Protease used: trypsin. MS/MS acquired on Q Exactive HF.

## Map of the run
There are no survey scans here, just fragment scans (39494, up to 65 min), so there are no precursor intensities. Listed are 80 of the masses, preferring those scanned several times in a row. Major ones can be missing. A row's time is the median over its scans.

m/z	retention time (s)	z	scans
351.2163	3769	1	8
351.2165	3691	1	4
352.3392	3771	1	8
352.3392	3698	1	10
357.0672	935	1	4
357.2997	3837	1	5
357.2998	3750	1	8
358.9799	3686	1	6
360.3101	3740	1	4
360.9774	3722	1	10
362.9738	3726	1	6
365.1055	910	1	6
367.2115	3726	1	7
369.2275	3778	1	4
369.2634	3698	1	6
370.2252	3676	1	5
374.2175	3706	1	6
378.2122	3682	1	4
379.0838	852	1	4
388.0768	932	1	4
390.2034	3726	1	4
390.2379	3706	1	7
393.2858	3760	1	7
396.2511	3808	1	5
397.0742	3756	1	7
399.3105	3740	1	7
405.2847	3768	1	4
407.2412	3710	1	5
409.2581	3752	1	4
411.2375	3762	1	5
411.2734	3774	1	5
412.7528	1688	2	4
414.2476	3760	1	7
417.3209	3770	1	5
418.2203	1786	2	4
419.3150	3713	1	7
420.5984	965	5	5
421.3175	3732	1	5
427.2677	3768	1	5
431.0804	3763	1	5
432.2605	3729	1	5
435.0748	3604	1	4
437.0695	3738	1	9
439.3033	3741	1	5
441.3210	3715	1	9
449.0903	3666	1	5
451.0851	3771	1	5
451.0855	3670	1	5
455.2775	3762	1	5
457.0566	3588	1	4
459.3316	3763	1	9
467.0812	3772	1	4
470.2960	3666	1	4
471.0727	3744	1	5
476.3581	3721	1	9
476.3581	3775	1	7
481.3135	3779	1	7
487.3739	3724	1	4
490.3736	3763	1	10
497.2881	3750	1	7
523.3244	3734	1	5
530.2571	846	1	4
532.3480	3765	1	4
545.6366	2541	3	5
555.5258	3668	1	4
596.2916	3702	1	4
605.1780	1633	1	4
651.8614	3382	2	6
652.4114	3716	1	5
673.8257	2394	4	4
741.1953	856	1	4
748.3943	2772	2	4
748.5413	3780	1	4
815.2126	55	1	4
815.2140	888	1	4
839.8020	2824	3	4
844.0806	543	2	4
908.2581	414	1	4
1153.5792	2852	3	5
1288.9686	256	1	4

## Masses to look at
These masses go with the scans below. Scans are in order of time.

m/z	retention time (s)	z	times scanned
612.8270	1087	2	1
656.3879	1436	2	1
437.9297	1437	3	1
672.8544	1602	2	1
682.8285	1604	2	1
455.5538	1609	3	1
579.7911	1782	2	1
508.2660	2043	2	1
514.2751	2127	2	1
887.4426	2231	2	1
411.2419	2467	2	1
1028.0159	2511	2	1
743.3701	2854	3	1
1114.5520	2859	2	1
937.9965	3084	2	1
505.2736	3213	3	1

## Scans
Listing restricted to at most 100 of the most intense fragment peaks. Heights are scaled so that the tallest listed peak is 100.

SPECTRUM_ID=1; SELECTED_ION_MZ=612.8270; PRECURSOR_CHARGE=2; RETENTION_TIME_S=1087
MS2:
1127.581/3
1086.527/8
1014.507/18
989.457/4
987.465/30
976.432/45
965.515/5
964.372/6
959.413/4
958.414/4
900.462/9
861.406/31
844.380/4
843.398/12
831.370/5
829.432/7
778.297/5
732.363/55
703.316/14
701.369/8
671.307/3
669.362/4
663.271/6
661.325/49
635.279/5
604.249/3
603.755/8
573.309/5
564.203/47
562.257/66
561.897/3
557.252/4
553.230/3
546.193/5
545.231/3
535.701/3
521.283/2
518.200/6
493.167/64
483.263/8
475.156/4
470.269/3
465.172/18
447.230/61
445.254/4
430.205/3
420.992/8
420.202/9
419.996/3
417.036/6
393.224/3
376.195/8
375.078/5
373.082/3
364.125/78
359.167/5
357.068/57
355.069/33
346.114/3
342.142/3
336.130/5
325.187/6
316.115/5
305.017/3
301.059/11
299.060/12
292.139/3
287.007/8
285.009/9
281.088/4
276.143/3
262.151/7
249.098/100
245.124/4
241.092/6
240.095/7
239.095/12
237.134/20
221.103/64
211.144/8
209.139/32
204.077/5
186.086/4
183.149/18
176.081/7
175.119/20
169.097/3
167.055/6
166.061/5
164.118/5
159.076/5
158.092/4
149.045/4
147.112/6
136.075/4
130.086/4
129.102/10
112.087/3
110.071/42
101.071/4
Proposed sequence: PLNAQQQAAQR, 90%
Fragment matches: 101.071 imm Q, 112.087 imm R-NH3, 158.092 y1-NH3, 175.119 y1, 183.149 a2, 211.144 b2, 325.187 b3, 445.254 y4, 573.309 y5, 701.369 y6, 829.432 y7, 900.462 y8, 1014.507 y9, 1127.581 y10

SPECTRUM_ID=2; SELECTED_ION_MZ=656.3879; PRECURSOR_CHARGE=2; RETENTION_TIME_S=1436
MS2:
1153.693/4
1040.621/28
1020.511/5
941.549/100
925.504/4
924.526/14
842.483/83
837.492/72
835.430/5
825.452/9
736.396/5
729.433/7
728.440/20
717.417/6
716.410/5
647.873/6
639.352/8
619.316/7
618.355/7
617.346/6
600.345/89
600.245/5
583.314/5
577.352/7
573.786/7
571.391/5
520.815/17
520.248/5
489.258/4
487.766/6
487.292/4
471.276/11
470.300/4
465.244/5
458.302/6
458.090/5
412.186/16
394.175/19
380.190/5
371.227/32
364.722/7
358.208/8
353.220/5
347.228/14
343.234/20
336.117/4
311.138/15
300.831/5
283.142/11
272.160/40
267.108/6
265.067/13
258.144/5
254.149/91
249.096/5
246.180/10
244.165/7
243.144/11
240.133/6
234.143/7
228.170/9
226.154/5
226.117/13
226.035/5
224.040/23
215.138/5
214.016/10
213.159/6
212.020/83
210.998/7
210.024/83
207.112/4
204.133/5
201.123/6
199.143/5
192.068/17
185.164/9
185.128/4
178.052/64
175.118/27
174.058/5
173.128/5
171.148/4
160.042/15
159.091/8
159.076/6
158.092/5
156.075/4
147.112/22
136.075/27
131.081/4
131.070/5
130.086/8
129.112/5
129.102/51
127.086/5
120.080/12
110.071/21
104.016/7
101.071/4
Proposed sequence: GTLVVNKPQSLR, 99%
Fragment matches: 101.071 imm Q, 129.112 imm R, 131.081 a2, 158.092 y1-NH3, 159.076 b2, 171.148 int VV-CO, 173.128 int SL-CO, 175.118 y1, 185.164 int LV-CO, 199.143 int VV, 201.123 int SL, 213.159 int LV, 215.138 int TL, 226.117 int PQ, 226.154 int KP, 243.144 int NK, 244.165 a3, 254.149 b3-H2O, 272.160 b3, 343.234 a4, 353.220 b4-H2O, 358.208 y3-NH3, 364.722 y6 2+, 371.227 b4, 470.300 b5, 471.276 y8 2+, 520.815 y9 2+, 577.352 y10 2+, 583.314 y5-NH3, 600.345 y5, 647.873 precursor-NH3 2+, 728.440 y6, 825.452 y7-NH3, 842.483 y7, 924.526 y8-NH3, 941.549 y8, 1040.621 y9, 1153.693 y10

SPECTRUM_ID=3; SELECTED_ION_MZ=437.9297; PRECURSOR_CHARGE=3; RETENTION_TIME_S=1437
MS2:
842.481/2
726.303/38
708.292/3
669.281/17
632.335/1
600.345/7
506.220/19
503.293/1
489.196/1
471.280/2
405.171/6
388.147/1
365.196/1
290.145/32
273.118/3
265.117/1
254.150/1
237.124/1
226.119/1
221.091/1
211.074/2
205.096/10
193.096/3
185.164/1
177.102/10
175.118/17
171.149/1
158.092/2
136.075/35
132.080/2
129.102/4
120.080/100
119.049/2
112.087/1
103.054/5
The same neutral mass as scan 2, at another charge and at about the same time. Shared peaks include scan 2's y1, y5, y7 and y8 2+.
Proposed sequence: GTLVVNKPQSLR, 90%
Fragment matches: 112.087 imm R-NH3, 158.092 y1-NH3, 175.118 y1, 254.150 b3-H2O, 471.280 y8 2+, 503.293 y4, 600.345 y5, 842.481 y7

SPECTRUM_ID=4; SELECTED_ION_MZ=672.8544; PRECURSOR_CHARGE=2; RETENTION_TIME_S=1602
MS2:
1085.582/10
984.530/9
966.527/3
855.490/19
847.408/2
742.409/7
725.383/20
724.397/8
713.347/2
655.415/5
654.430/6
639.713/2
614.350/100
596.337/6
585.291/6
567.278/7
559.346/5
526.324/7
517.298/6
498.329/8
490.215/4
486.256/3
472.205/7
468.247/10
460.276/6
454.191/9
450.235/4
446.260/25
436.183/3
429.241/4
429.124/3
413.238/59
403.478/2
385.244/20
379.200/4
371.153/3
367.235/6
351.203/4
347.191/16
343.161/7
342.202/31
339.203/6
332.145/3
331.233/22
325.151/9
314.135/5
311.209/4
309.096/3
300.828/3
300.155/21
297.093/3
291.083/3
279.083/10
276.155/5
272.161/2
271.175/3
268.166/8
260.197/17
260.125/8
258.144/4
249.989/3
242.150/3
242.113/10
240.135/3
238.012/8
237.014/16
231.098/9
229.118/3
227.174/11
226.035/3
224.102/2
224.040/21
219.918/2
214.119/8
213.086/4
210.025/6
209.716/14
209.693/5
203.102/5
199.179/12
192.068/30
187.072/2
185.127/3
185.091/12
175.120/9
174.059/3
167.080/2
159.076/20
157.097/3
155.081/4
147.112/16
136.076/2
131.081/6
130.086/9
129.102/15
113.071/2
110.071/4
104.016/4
Proposed sequence: TGTTELQPGLAEK, 99%
Fragment matches: 129.102 y1-H2O, 130.086 y1-NH3, 131.081 a2, 147.112 y1, 159.076 b2, 242.113 b3-H2O, 242.150 int GLA, 258.144 y2-H2O, 260.125 b3, 268.166 int PGL, 276.155 y2, 314.135 int TTE-H2O, 332.145 int TTE, 339.203 int LQP, 343.161 b4-H2O, 347.191 y3, 460.276 y4, 468.247 int ELQP, 472.205 b5-H2O, 490.215 b5, 517.298 y5, 585.291 b6-H2O, 596.337 y6-H2O, 614.350 y6, 713.347 b7-H2O, 724.397 y7-H2O, 725.383 y7-NH3, 742.409 y7, 855.490 y8, 966.527 y9-H2O, 984.530 y9, 1085.582 y10

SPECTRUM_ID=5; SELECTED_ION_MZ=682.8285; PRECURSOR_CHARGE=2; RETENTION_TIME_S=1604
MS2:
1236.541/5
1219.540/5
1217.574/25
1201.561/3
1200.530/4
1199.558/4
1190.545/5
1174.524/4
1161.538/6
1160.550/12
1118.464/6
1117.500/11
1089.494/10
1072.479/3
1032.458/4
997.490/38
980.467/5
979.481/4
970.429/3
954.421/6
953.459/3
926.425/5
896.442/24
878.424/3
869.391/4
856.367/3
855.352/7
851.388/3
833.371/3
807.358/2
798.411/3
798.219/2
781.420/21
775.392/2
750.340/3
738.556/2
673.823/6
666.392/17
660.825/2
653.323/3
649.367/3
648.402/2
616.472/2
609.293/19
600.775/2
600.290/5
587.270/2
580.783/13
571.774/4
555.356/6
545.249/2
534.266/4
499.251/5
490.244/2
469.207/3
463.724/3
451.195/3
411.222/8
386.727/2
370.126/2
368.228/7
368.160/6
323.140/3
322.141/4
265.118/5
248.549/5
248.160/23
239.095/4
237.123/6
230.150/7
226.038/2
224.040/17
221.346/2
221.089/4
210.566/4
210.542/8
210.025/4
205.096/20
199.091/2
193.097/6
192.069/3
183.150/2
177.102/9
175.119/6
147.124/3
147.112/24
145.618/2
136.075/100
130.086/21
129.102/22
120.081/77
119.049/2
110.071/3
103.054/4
Proposed sequence: FGYTDDRVYTK, 99%
Fragment matches: 120.081 imm F, 129.102 y1-H2O, 130.086 y1-NH3, 136.075 imm Y, 147.112 y1, 177.102 a2, 193.097 int GY-CO, 205.096 b2, 221.089 int GY, 230.150 y2-H2O, 237.123 int YT-CO, 248.160 y2, 265.118 int YT, 322.141 int GYT, 368.160 b3, 411.222 y3, 451.195 b4-H2O, 469.207 b4, 490.244 y8-H2O 2+, 499.251 y8 2+, 534.266 int DRVY, 571.774 y9-H2O 2+, 580.783 y9 2+, 600.290 y10-H2O 2+, 600.775 b10-H2O 2+, 609.293 y10 2+, 649.367 y5-NH3, 666.392 y5, 673.823 precursor-H2O 2+, 781.420 y6, 855.352 b7, 878.424 y7-H2O, 896.442 y7, 954.421 b8, 979.481 y8-H2O, 980.467 y8-NH3, 997.490 y8, 1089.494 a9, 1117.500 b9, 1160.550 y9, 1199.558 y10-H2O, 1200.530 b10-H2O, 1217.574 y10

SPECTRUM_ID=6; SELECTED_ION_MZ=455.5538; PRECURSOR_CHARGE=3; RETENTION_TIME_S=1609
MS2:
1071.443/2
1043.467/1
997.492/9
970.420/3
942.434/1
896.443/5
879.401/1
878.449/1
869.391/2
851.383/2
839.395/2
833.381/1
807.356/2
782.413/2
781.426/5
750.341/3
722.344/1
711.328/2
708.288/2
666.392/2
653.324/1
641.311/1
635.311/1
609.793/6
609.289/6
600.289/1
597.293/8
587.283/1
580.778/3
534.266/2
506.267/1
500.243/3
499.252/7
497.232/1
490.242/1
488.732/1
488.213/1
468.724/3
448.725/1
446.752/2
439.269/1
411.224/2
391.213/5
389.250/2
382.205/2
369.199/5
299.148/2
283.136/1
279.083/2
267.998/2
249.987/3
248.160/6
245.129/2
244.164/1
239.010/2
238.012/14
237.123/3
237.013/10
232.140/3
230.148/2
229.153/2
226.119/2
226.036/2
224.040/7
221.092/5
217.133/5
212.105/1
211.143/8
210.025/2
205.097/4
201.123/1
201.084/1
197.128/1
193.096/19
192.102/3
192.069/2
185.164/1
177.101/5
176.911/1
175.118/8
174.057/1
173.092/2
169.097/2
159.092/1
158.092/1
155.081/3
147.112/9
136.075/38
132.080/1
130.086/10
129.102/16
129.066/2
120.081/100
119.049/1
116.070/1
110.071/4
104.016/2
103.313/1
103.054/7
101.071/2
Same neutral mass as scan 5, in a different charge state and at about the same time. Recurring here: scan 5's y3, y5, y6, y7, y8, y8 2+, y9 2+ and y10 2+.
Proposed sequence: FGYTDDRVYTK, 99%
Fragment matches: 116.070 y2-NH3 2+, 120.081 imm F, 129.102 y1-H2O, 130.086 y1-NH3, 136.075 imm Y, 147.112 y1, 177.101 a2, 193.096 int GY-CO, 205.097 b2, 221.092 int GY, 230.148 y2-H2O, 248.160 y2, 382.205 y6-H2O 2+, 391.213 y6 2+, 411.224 y3, 448.725 y7 2+, 490.242 y8-H2O 2+, 499.252 y8 2+, 534.266 int DRVY, 580.778 y9 2+, 600.289 y10-H2O 2+, 609.289 y10 2+, 609.793 y10 2+ M+1, 666.392 y5, 781.426 y6, 896.443 y7, 997.492 y8

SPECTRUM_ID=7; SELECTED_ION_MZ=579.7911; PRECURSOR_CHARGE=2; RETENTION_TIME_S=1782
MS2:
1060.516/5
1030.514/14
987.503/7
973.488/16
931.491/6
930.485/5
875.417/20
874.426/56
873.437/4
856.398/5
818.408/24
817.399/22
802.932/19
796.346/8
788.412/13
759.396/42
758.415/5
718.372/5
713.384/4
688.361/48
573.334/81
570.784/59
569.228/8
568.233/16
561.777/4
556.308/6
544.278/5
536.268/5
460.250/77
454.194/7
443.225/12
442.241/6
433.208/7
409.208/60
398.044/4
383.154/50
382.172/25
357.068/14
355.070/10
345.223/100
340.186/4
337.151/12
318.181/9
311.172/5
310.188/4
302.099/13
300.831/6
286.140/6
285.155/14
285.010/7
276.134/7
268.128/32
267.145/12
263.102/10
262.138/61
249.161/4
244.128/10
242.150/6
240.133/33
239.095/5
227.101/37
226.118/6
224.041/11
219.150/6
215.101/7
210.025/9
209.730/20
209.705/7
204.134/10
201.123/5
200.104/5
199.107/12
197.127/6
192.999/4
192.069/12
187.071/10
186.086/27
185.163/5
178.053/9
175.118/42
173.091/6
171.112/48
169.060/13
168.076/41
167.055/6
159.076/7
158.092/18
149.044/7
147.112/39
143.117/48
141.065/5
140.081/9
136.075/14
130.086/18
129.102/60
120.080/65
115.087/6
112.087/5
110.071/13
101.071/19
Proposed sequence: NGIDANAENIK, 99%
Fragment matches: 129.102 y1-H2O, 130.086 y1-NH3, 147.112 y1, 267.145 b3-H2O, 268.128 b3-NH3, 285.155 b3, 286.140 int GID, 382.172 b4-H2O, 383.154 b4-NH3, 454.194 b5-NH3, 556.308 y5-H2O, 568.233 b6-NH3, 570.784 precursor-H2O 2+, 688.361 y6, 759.396 y7, 874.426 y8, 987.503 y9

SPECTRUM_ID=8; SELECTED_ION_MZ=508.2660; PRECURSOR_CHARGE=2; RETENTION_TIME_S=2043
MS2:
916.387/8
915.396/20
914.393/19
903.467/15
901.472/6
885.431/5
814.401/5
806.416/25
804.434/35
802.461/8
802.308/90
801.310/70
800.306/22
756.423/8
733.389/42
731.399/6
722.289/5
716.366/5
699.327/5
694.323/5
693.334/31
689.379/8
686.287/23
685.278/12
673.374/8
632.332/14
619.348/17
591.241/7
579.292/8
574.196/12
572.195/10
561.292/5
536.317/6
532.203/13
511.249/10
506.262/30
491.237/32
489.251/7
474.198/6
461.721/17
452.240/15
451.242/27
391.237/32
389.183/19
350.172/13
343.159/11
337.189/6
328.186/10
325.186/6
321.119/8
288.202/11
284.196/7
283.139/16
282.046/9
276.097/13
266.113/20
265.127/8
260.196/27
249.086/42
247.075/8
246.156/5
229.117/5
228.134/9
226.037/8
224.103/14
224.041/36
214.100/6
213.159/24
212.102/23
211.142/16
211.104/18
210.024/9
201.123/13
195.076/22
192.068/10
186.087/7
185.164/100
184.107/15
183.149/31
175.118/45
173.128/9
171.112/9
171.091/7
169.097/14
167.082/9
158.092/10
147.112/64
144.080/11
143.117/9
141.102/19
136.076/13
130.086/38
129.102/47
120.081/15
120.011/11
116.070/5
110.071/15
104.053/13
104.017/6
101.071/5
Proposed sequence: NPANLDMLK, 99%
Fragment matches: 104.053 imm M, 129.102 y1-H2O, 130.086 y1-NH3, 147.112 y1, 184.107 a2, 195.076 b2-NH3, 212.102 b2, 260.196 y2, 265.127 b3-H2O, 266.113 b3-NH3, 283.139 b3, 343.159 int NLD, 391.237 y3, 451.242 y8 2+, 474.198 int NLDM, 506.262 y4, 511.249 int PANLD, 619.348 y5, 716.366 y6-NH3, 733.389 y6, 901.472 y8

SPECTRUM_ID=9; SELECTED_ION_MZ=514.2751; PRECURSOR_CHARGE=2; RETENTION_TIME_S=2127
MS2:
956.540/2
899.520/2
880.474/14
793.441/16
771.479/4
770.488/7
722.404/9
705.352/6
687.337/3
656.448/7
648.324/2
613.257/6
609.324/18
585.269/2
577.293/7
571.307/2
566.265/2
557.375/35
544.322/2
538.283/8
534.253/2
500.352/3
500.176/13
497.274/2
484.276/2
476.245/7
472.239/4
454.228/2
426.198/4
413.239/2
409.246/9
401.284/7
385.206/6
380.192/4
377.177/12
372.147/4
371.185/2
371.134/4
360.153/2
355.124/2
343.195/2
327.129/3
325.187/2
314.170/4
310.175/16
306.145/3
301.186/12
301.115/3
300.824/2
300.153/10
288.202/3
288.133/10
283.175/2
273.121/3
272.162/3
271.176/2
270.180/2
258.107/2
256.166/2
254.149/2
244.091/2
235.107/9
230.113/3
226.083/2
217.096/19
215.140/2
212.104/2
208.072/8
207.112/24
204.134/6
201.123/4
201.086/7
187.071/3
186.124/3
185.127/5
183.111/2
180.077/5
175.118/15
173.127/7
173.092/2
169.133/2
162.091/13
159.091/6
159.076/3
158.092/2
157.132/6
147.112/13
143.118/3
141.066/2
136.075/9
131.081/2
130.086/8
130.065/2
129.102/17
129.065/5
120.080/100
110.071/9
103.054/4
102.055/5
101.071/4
Proposed sequence: FSAIAEVYK, 99%
Fragment matches: 102.055 imm E, 120.080 imm F, 129.102 y1-H2O, 130.086 y1-NH3, 131.081 int SA-CO, 136.075 imm Y, 141.066 int SA-H2O, 147.112 y1, 157.132 int AI-CO, 159.076 int SA, 173.092 int AE-CO, 185.127 int AI, 201.086 int AE, 207.112 a2, 217.096 b2-H2O, 235.107 b2, 254.149 int SAI-H2O, 256.166 int AIA, 272.162 int SAI, 288.133 b3-H2O, 300.153 int AEV, 306.145 b3, 310.175 y2, 314.170 int IAE, 343.195 int SAIA, 385.206 int AIAE, 409.246 y3, 413.239 int IAEV, 538.283 y4, 609.324 y5, 722.404 y6, 793.441 y7, 880.474 y8
Apparently also in the isolation window: AGENVGVLLR, 2+, precursor 514.30. Ions: 129.065 b2, 175.118 y1, 258.107 b3, 288.202 y2, 372.147 b4, 401.284 y3, 500.352 y4, 557.375 y5, 656.448 y6, 770.488 y7

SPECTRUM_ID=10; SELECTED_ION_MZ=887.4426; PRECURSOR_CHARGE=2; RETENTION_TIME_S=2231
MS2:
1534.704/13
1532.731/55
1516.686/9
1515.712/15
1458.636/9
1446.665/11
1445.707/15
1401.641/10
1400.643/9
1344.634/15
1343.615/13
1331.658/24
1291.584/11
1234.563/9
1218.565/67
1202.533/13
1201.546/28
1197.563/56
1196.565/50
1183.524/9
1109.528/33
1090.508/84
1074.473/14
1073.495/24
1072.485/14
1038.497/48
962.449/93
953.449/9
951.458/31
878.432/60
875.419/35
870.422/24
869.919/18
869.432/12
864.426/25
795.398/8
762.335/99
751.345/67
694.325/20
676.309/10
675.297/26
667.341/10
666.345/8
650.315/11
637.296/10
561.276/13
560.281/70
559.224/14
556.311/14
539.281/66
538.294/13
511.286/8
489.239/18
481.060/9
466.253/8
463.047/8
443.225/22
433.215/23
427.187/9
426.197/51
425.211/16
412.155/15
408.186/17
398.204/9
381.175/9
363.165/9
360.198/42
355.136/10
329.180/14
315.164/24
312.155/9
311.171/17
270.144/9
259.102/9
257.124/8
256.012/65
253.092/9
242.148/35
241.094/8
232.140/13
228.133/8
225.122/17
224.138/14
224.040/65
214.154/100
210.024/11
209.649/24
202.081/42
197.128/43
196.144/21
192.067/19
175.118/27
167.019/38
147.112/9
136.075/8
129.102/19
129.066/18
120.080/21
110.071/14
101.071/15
Proposed sequence: QISNLQQSISDAEQRG, 99%
Fragment matches: 101.071 a1, 202.081 int SN, 214.154 a2, 224.138 b2-H2O, 225.122 b2-NH3, 228.133 int NL, 232.140 y2, 242.148 b2, 257.124 int QQ, 311.171 b3-H2O, 312.155 b3-NH3, 315.164 int ISN, 329.180 b3, 360.198 y3, 425.211 b4-H2O, 426.197 b4-NH3, 443.225 b4, 489.239 y4, 538.294 b5-H2O, 539.281 b5-NH3, 556.311 b5, 560.281 y5, 666.345 b6-H2O, 667.341 b6-NH3, 675.297 y6, 762.335 y7, 795.398 b7-NH3, 875.419 y8, 878.432 precursor-H2O 2+, 962.449 y9, 1072.485 y10-H2O, 1073.495 y10-NH3, 1090.508 y10, 1197.563 b11-NH3, 1201.546 y11-NH3, 1218.565 y11, 1331.658 y12, 1445.707 y13, 1515.712 y14-NH3, 1532.731 y14

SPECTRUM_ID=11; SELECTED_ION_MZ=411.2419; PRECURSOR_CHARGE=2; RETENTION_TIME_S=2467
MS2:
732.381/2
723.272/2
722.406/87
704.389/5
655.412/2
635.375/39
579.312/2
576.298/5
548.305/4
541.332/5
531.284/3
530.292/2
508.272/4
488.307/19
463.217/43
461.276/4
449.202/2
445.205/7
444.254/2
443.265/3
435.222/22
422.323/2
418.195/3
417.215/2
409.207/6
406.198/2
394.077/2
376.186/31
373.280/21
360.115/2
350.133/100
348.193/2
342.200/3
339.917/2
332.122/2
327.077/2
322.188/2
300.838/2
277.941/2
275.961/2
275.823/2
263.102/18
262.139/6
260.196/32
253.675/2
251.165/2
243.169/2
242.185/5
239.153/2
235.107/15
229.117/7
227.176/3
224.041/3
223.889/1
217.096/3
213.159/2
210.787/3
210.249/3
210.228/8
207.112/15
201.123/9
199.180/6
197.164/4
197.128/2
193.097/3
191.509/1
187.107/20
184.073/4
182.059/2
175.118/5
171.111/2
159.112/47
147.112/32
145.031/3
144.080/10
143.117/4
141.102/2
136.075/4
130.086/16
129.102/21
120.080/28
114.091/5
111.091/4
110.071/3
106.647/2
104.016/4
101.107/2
Proposed sequence: VSFDLIK, 99%
Fragment matches: 101.107 imm K, 120.080 imm F, 129.102 y1-H2O, 130.086 y1-NH3, 147.112 y1, 159.112 a2, 187.107 b2, 199.180 int LI-CO, 201.123 int DL-CO, 207.112 int SF-CO, 217.096 int SF-H2O, 227.176 int LI, 229.117 int DL, 235.107 int SF, 242.185 y2-H2O, 243.169 y2-NH3, 260.196 y2, 263.102 int FD, 332.122 int SFD-H2O, 342.200 int DLI, 350.133 int SFD, 373.280 y3, 376.186 int FDL, 449.202 b4, 463.217 int SFDL, 488.307 y4, 635.375 y5, 704.389 y6-H2O, 722.406 y6

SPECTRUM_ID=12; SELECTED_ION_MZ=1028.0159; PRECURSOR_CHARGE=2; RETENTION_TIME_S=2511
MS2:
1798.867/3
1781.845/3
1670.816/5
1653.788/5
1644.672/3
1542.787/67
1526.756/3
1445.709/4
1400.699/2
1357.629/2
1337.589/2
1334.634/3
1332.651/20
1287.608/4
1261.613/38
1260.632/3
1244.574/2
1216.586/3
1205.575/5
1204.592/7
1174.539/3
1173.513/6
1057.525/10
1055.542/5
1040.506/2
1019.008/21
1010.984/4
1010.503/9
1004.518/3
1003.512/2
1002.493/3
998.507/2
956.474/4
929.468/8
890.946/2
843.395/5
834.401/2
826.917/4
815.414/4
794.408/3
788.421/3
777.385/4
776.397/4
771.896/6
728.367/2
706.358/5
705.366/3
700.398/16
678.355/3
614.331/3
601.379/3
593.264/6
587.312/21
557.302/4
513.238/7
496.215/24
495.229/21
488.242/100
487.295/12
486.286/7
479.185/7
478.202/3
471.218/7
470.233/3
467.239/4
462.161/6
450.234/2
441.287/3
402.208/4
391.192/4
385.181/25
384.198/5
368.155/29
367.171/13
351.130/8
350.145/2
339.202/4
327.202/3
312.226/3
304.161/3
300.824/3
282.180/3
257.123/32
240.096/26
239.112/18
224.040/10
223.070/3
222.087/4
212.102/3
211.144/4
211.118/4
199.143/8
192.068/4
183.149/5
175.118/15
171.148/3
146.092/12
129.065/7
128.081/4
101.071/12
Proposed sequence: QQQQPLAGFQNDIVPSER, 99%
Fragment matches: 101.071 a1, 129.065 int AG, 175.118 y1, 183.149 int PL-CO, 211.144 int PL, 239.112 b2-H2O, 240.096 b2-NH3, 257.123 b2, 282.180 int PLA, 304.161 y2, 339.202 int QPL, 367.171 b3-H2O, 368.155 b3-NH3, 385.181 b3, 391.192 y3, 470.233 y4-H2O, 471.218 y4-NH3, 488.242 y4, 495.229 b4-H2O, 496.215 b4-NH3, 513.238 b4, 587.312 y5, 593.264 b5-NH3, 614.331 int PLAGFQ, 700.398 y6, 705.366 b6-H2O, 771.896 y14 2+, 776.397 b7-H2O, 777.385 b7-NH3, 794.408 b7, 826.917 y15-H2O 2+, 834.401 b8-NH3, 890.946 y16-H2O 2+, 929.468 y8, 998.507 b9, 1019.008 precursor-H2O 2+, 1040.506 y9-NH3, 1057.525 y9, 1204.592 y10, 1261.613 y11, 1332.651 y12, 1542.787 y14

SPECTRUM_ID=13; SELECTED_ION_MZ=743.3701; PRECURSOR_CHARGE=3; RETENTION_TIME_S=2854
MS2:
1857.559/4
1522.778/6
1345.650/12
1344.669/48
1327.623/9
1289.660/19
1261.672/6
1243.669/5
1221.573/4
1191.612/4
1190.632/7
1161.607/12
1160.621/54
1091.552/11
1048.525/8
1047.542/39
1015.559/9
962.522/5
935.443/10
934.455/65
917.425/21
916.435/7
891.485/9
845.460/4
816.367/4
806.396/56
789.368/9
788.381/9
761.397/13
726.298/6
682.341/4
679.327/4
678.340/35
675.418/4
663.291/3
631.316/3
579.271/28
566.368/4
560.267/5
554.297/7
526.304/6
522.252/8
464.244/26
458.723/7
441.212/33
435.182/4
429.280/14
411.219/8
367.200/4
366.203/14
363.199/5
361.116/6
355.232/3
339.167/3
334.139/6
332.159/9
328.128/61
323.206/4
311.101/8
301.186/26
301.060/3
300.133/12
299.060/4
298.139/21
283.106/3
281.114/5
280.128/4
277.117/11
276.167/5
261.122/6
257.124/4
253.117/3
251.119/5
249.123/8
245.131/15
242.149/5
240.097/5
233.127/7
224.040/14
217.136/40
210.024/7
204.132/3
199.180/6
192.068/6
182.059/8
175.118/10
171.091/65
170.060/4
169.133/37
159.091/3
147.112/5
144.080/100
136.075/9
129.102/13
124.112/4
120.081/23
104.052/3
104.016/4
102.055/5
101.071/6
Proposed sequence: IMFEGEPYAVEASEFVKPGK, 90%
Fragment matches: 102.055 imm E, 104.052 imm M, 120.081 imm F, 129.102 y1-H2O, 136.075 imm Y, 147.112 y1, 204.132 y2, 217.136 a2, 245.131 b2, 301.186 y3, 429.280 y4, 675.418 y6, 761.397 y14 2+, 891.485 y8, 962.522 y9, 1091.552 y10, 1190.632 y11, 1243.669 y12-H2O, 1261.672 y12

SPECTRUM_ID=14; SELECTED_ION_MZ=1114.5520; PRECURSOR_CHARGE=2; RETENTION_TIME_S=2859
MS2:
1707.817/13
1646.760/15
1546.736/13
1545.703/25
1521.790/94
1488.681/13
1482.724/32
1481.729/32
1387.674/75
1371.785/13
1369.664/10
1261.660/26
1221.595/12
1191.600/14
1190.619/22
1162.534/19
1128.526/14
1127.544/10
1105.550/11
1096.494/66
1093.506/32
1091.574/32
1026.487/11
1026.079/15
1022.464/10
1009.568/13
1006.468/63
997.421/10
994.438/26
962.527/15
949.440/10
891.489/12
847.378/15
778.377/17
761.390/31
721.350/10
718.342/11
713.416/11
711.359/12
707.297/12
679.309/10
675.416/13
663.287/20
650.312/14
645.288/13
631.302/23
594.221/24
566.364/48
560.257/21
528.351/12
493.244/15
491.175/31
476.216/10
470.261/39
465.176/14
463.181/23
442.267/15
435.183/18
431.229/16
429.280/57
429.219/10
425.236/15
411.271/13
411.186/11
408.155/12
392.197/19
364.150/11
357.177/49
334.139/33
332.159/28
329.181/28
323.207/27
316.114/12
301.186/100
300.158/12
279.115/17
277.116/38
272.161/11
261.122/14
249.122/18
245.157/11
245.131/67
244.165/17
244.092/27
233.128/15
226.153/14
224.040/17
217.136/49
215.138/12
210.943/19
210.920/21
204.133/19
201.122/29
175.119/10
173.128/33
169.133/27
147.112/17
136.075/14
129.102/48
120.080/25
Same neutral mass as scan 13, at another charge and at about the same time. Shared peaks include that scan's y2, y3, y4, y6, y8, y9, y10 and y14 2+.
Proposed sequence: IMFEGEPYAVEASEFVKPGK, 99%
Fragment matches: 120.080 imm F, 129.102 y1-H2O, 136.075 imm Y, 147.112 y1, 204.133 y2, 217.136 a2, 245.131 b2, 301.186 y3, 316.114 int EGE, 332.159 int PYA, 334.139 int FEG, 364.150 int SEF, 392.197 b3, 408.155 int MFE, 411.271 y4-H2O, 429.280 y4, 431.229 int PYAV, 435.183 int ASEF, 463.181 int FEGE, 465.176 int MFEG, 528.351 y5, 560.257 b5-H2O, 631.302 int PYAVEA, 675.416 y6, 679.309 a6, 707.297 b6, 761.390 y14 2+, 891.489 y8, 962.527 y9, 1091.574 y10, 1105.550 precursor-H2O 2+, 1521.790 y14

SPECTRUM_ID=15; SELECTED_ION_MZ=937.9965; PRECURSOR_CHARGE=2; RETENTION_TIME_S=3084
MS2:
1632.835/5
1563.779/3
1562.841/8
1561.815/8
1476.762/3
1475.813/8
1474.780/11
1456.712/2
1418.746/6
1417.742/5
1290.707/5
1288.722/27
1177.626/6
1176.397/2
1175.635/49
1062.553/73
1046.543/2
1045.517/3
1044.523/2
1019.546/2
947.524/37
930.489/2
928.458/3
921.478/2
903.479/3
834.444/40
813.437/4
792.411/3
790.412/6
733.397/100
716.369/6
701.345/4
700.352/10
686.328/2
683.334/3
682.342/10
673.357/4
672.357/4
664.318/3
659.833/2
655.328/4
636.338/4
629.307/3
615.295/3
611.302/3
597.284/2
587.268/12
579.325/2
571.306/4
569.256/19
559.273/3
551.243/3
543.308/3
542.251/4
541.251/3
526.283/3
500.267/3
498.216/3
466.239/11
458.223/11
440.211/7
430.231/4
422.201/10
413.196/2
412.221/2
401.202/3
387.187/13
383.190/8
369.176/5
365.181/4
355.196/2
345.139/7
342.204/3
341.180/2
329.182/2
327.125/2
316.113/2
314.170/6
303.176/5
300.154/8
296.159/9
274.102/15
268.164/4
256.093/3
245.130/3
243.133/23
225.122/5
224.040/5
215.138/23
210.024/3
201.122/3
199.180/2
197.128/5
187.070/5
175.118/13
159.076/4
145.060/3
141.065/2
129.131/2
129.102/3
Proposed sequence: ELASGELIDLTPGLYQR, 99%
Fragment matches: 141.065 int AS-H2O, 145.060 int SG, 159.076 int AS, 175.118 y1, 187.070 int GE, 215.138 a2, 225.122 b2-H2O, 243.133 b2, 256.093 int SGE-H2O, 268.164 int PGL, 274.102 int SGE, 296.159 b3-H2O, 300.154 int GEL, 303.176 y2, 314.170 b3, 329.182 int LASG, 345.139 int ASGE, 383.190 b4-H2O, 387.187 int SGEL, 401.202 b4, 430.231 a5, 440.211 b5-H2O, 458.223 b5, 466.239 y3, 559.273 a6, 569.256 b6-H2O, 579.325 y4, 587.268 b6, 636.338 y5, 672.357 a7, 682.342 b7-H2O, 700.352 b7, 716.369 y6-NH3, 733.397 y6, 813.437 b8, 834.444 y7, 928.458 b9, 947.524 y8, 1045.517 y9-NH3, 1062.553 y9, 1175.635 y10, 1288.722 y11, 1474.780 y13, 1561.815 y14

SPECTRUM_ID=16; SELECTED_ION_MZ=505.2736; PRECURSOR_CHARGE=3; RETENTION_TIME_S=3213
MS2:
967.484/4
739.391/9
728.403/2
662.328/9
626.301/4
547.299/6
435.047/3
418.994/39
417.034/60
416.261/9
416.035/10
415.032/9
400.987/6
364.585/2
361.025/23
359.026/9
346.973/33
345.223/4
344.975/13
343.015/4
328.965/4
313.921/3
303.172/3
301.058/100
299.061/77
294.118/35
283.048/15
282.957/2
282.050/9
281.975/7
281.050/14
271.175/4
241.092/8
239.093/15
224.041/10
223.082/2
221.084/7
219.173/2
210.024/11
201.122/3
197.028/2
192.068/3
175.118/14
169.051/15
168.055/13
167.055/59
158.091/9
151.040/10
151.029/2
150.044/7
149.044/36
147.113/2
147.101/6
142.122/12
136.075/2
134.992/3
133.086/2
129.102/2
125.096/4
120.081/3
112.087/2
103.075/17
Proposed sequence: DWRPALLDMAGLR, 80%
Fragment matches: 112.087 imm R-NH3, 158.091 y1-NH3, 175.118 y1, 271.175 y2-NH3, 345.223 y3, 416.261 y4, 547.299 y5, 626.301 b5, 662.328 y6, 739.391 b6, 967.484 b8

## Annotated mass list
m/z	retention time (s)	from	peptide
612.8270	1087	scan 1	PLNAQQQAAQR
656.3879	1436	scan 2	GTLVVNKPQSLR
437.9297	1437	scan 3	GTLVVNKPQSLR
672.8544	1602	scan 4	TGTTELQPGLAEK
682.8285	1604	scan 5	FGYTDDRVYTK
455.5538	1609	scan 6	FGYTDDRVYTK
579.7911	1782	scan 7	NGIDANAENIK
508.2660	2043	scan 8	NPANLDMLK
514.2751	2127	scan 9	FSAIAEVYK
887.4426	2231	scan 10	QISNLQQSISDAEQRG
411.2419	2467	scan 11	VSFDLIK
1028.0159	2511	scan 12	QQQQPLAGFQNDIVPSER
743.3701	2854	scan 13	IMFEGEPYAVEASEFVKPGK
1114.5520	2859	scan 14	IMFEGEPYAVEASEFVKPGK
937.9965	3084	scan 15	ELASGELIDLTPGLYQR
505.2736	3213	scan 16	DWRPALLDMAGLR (uncertain)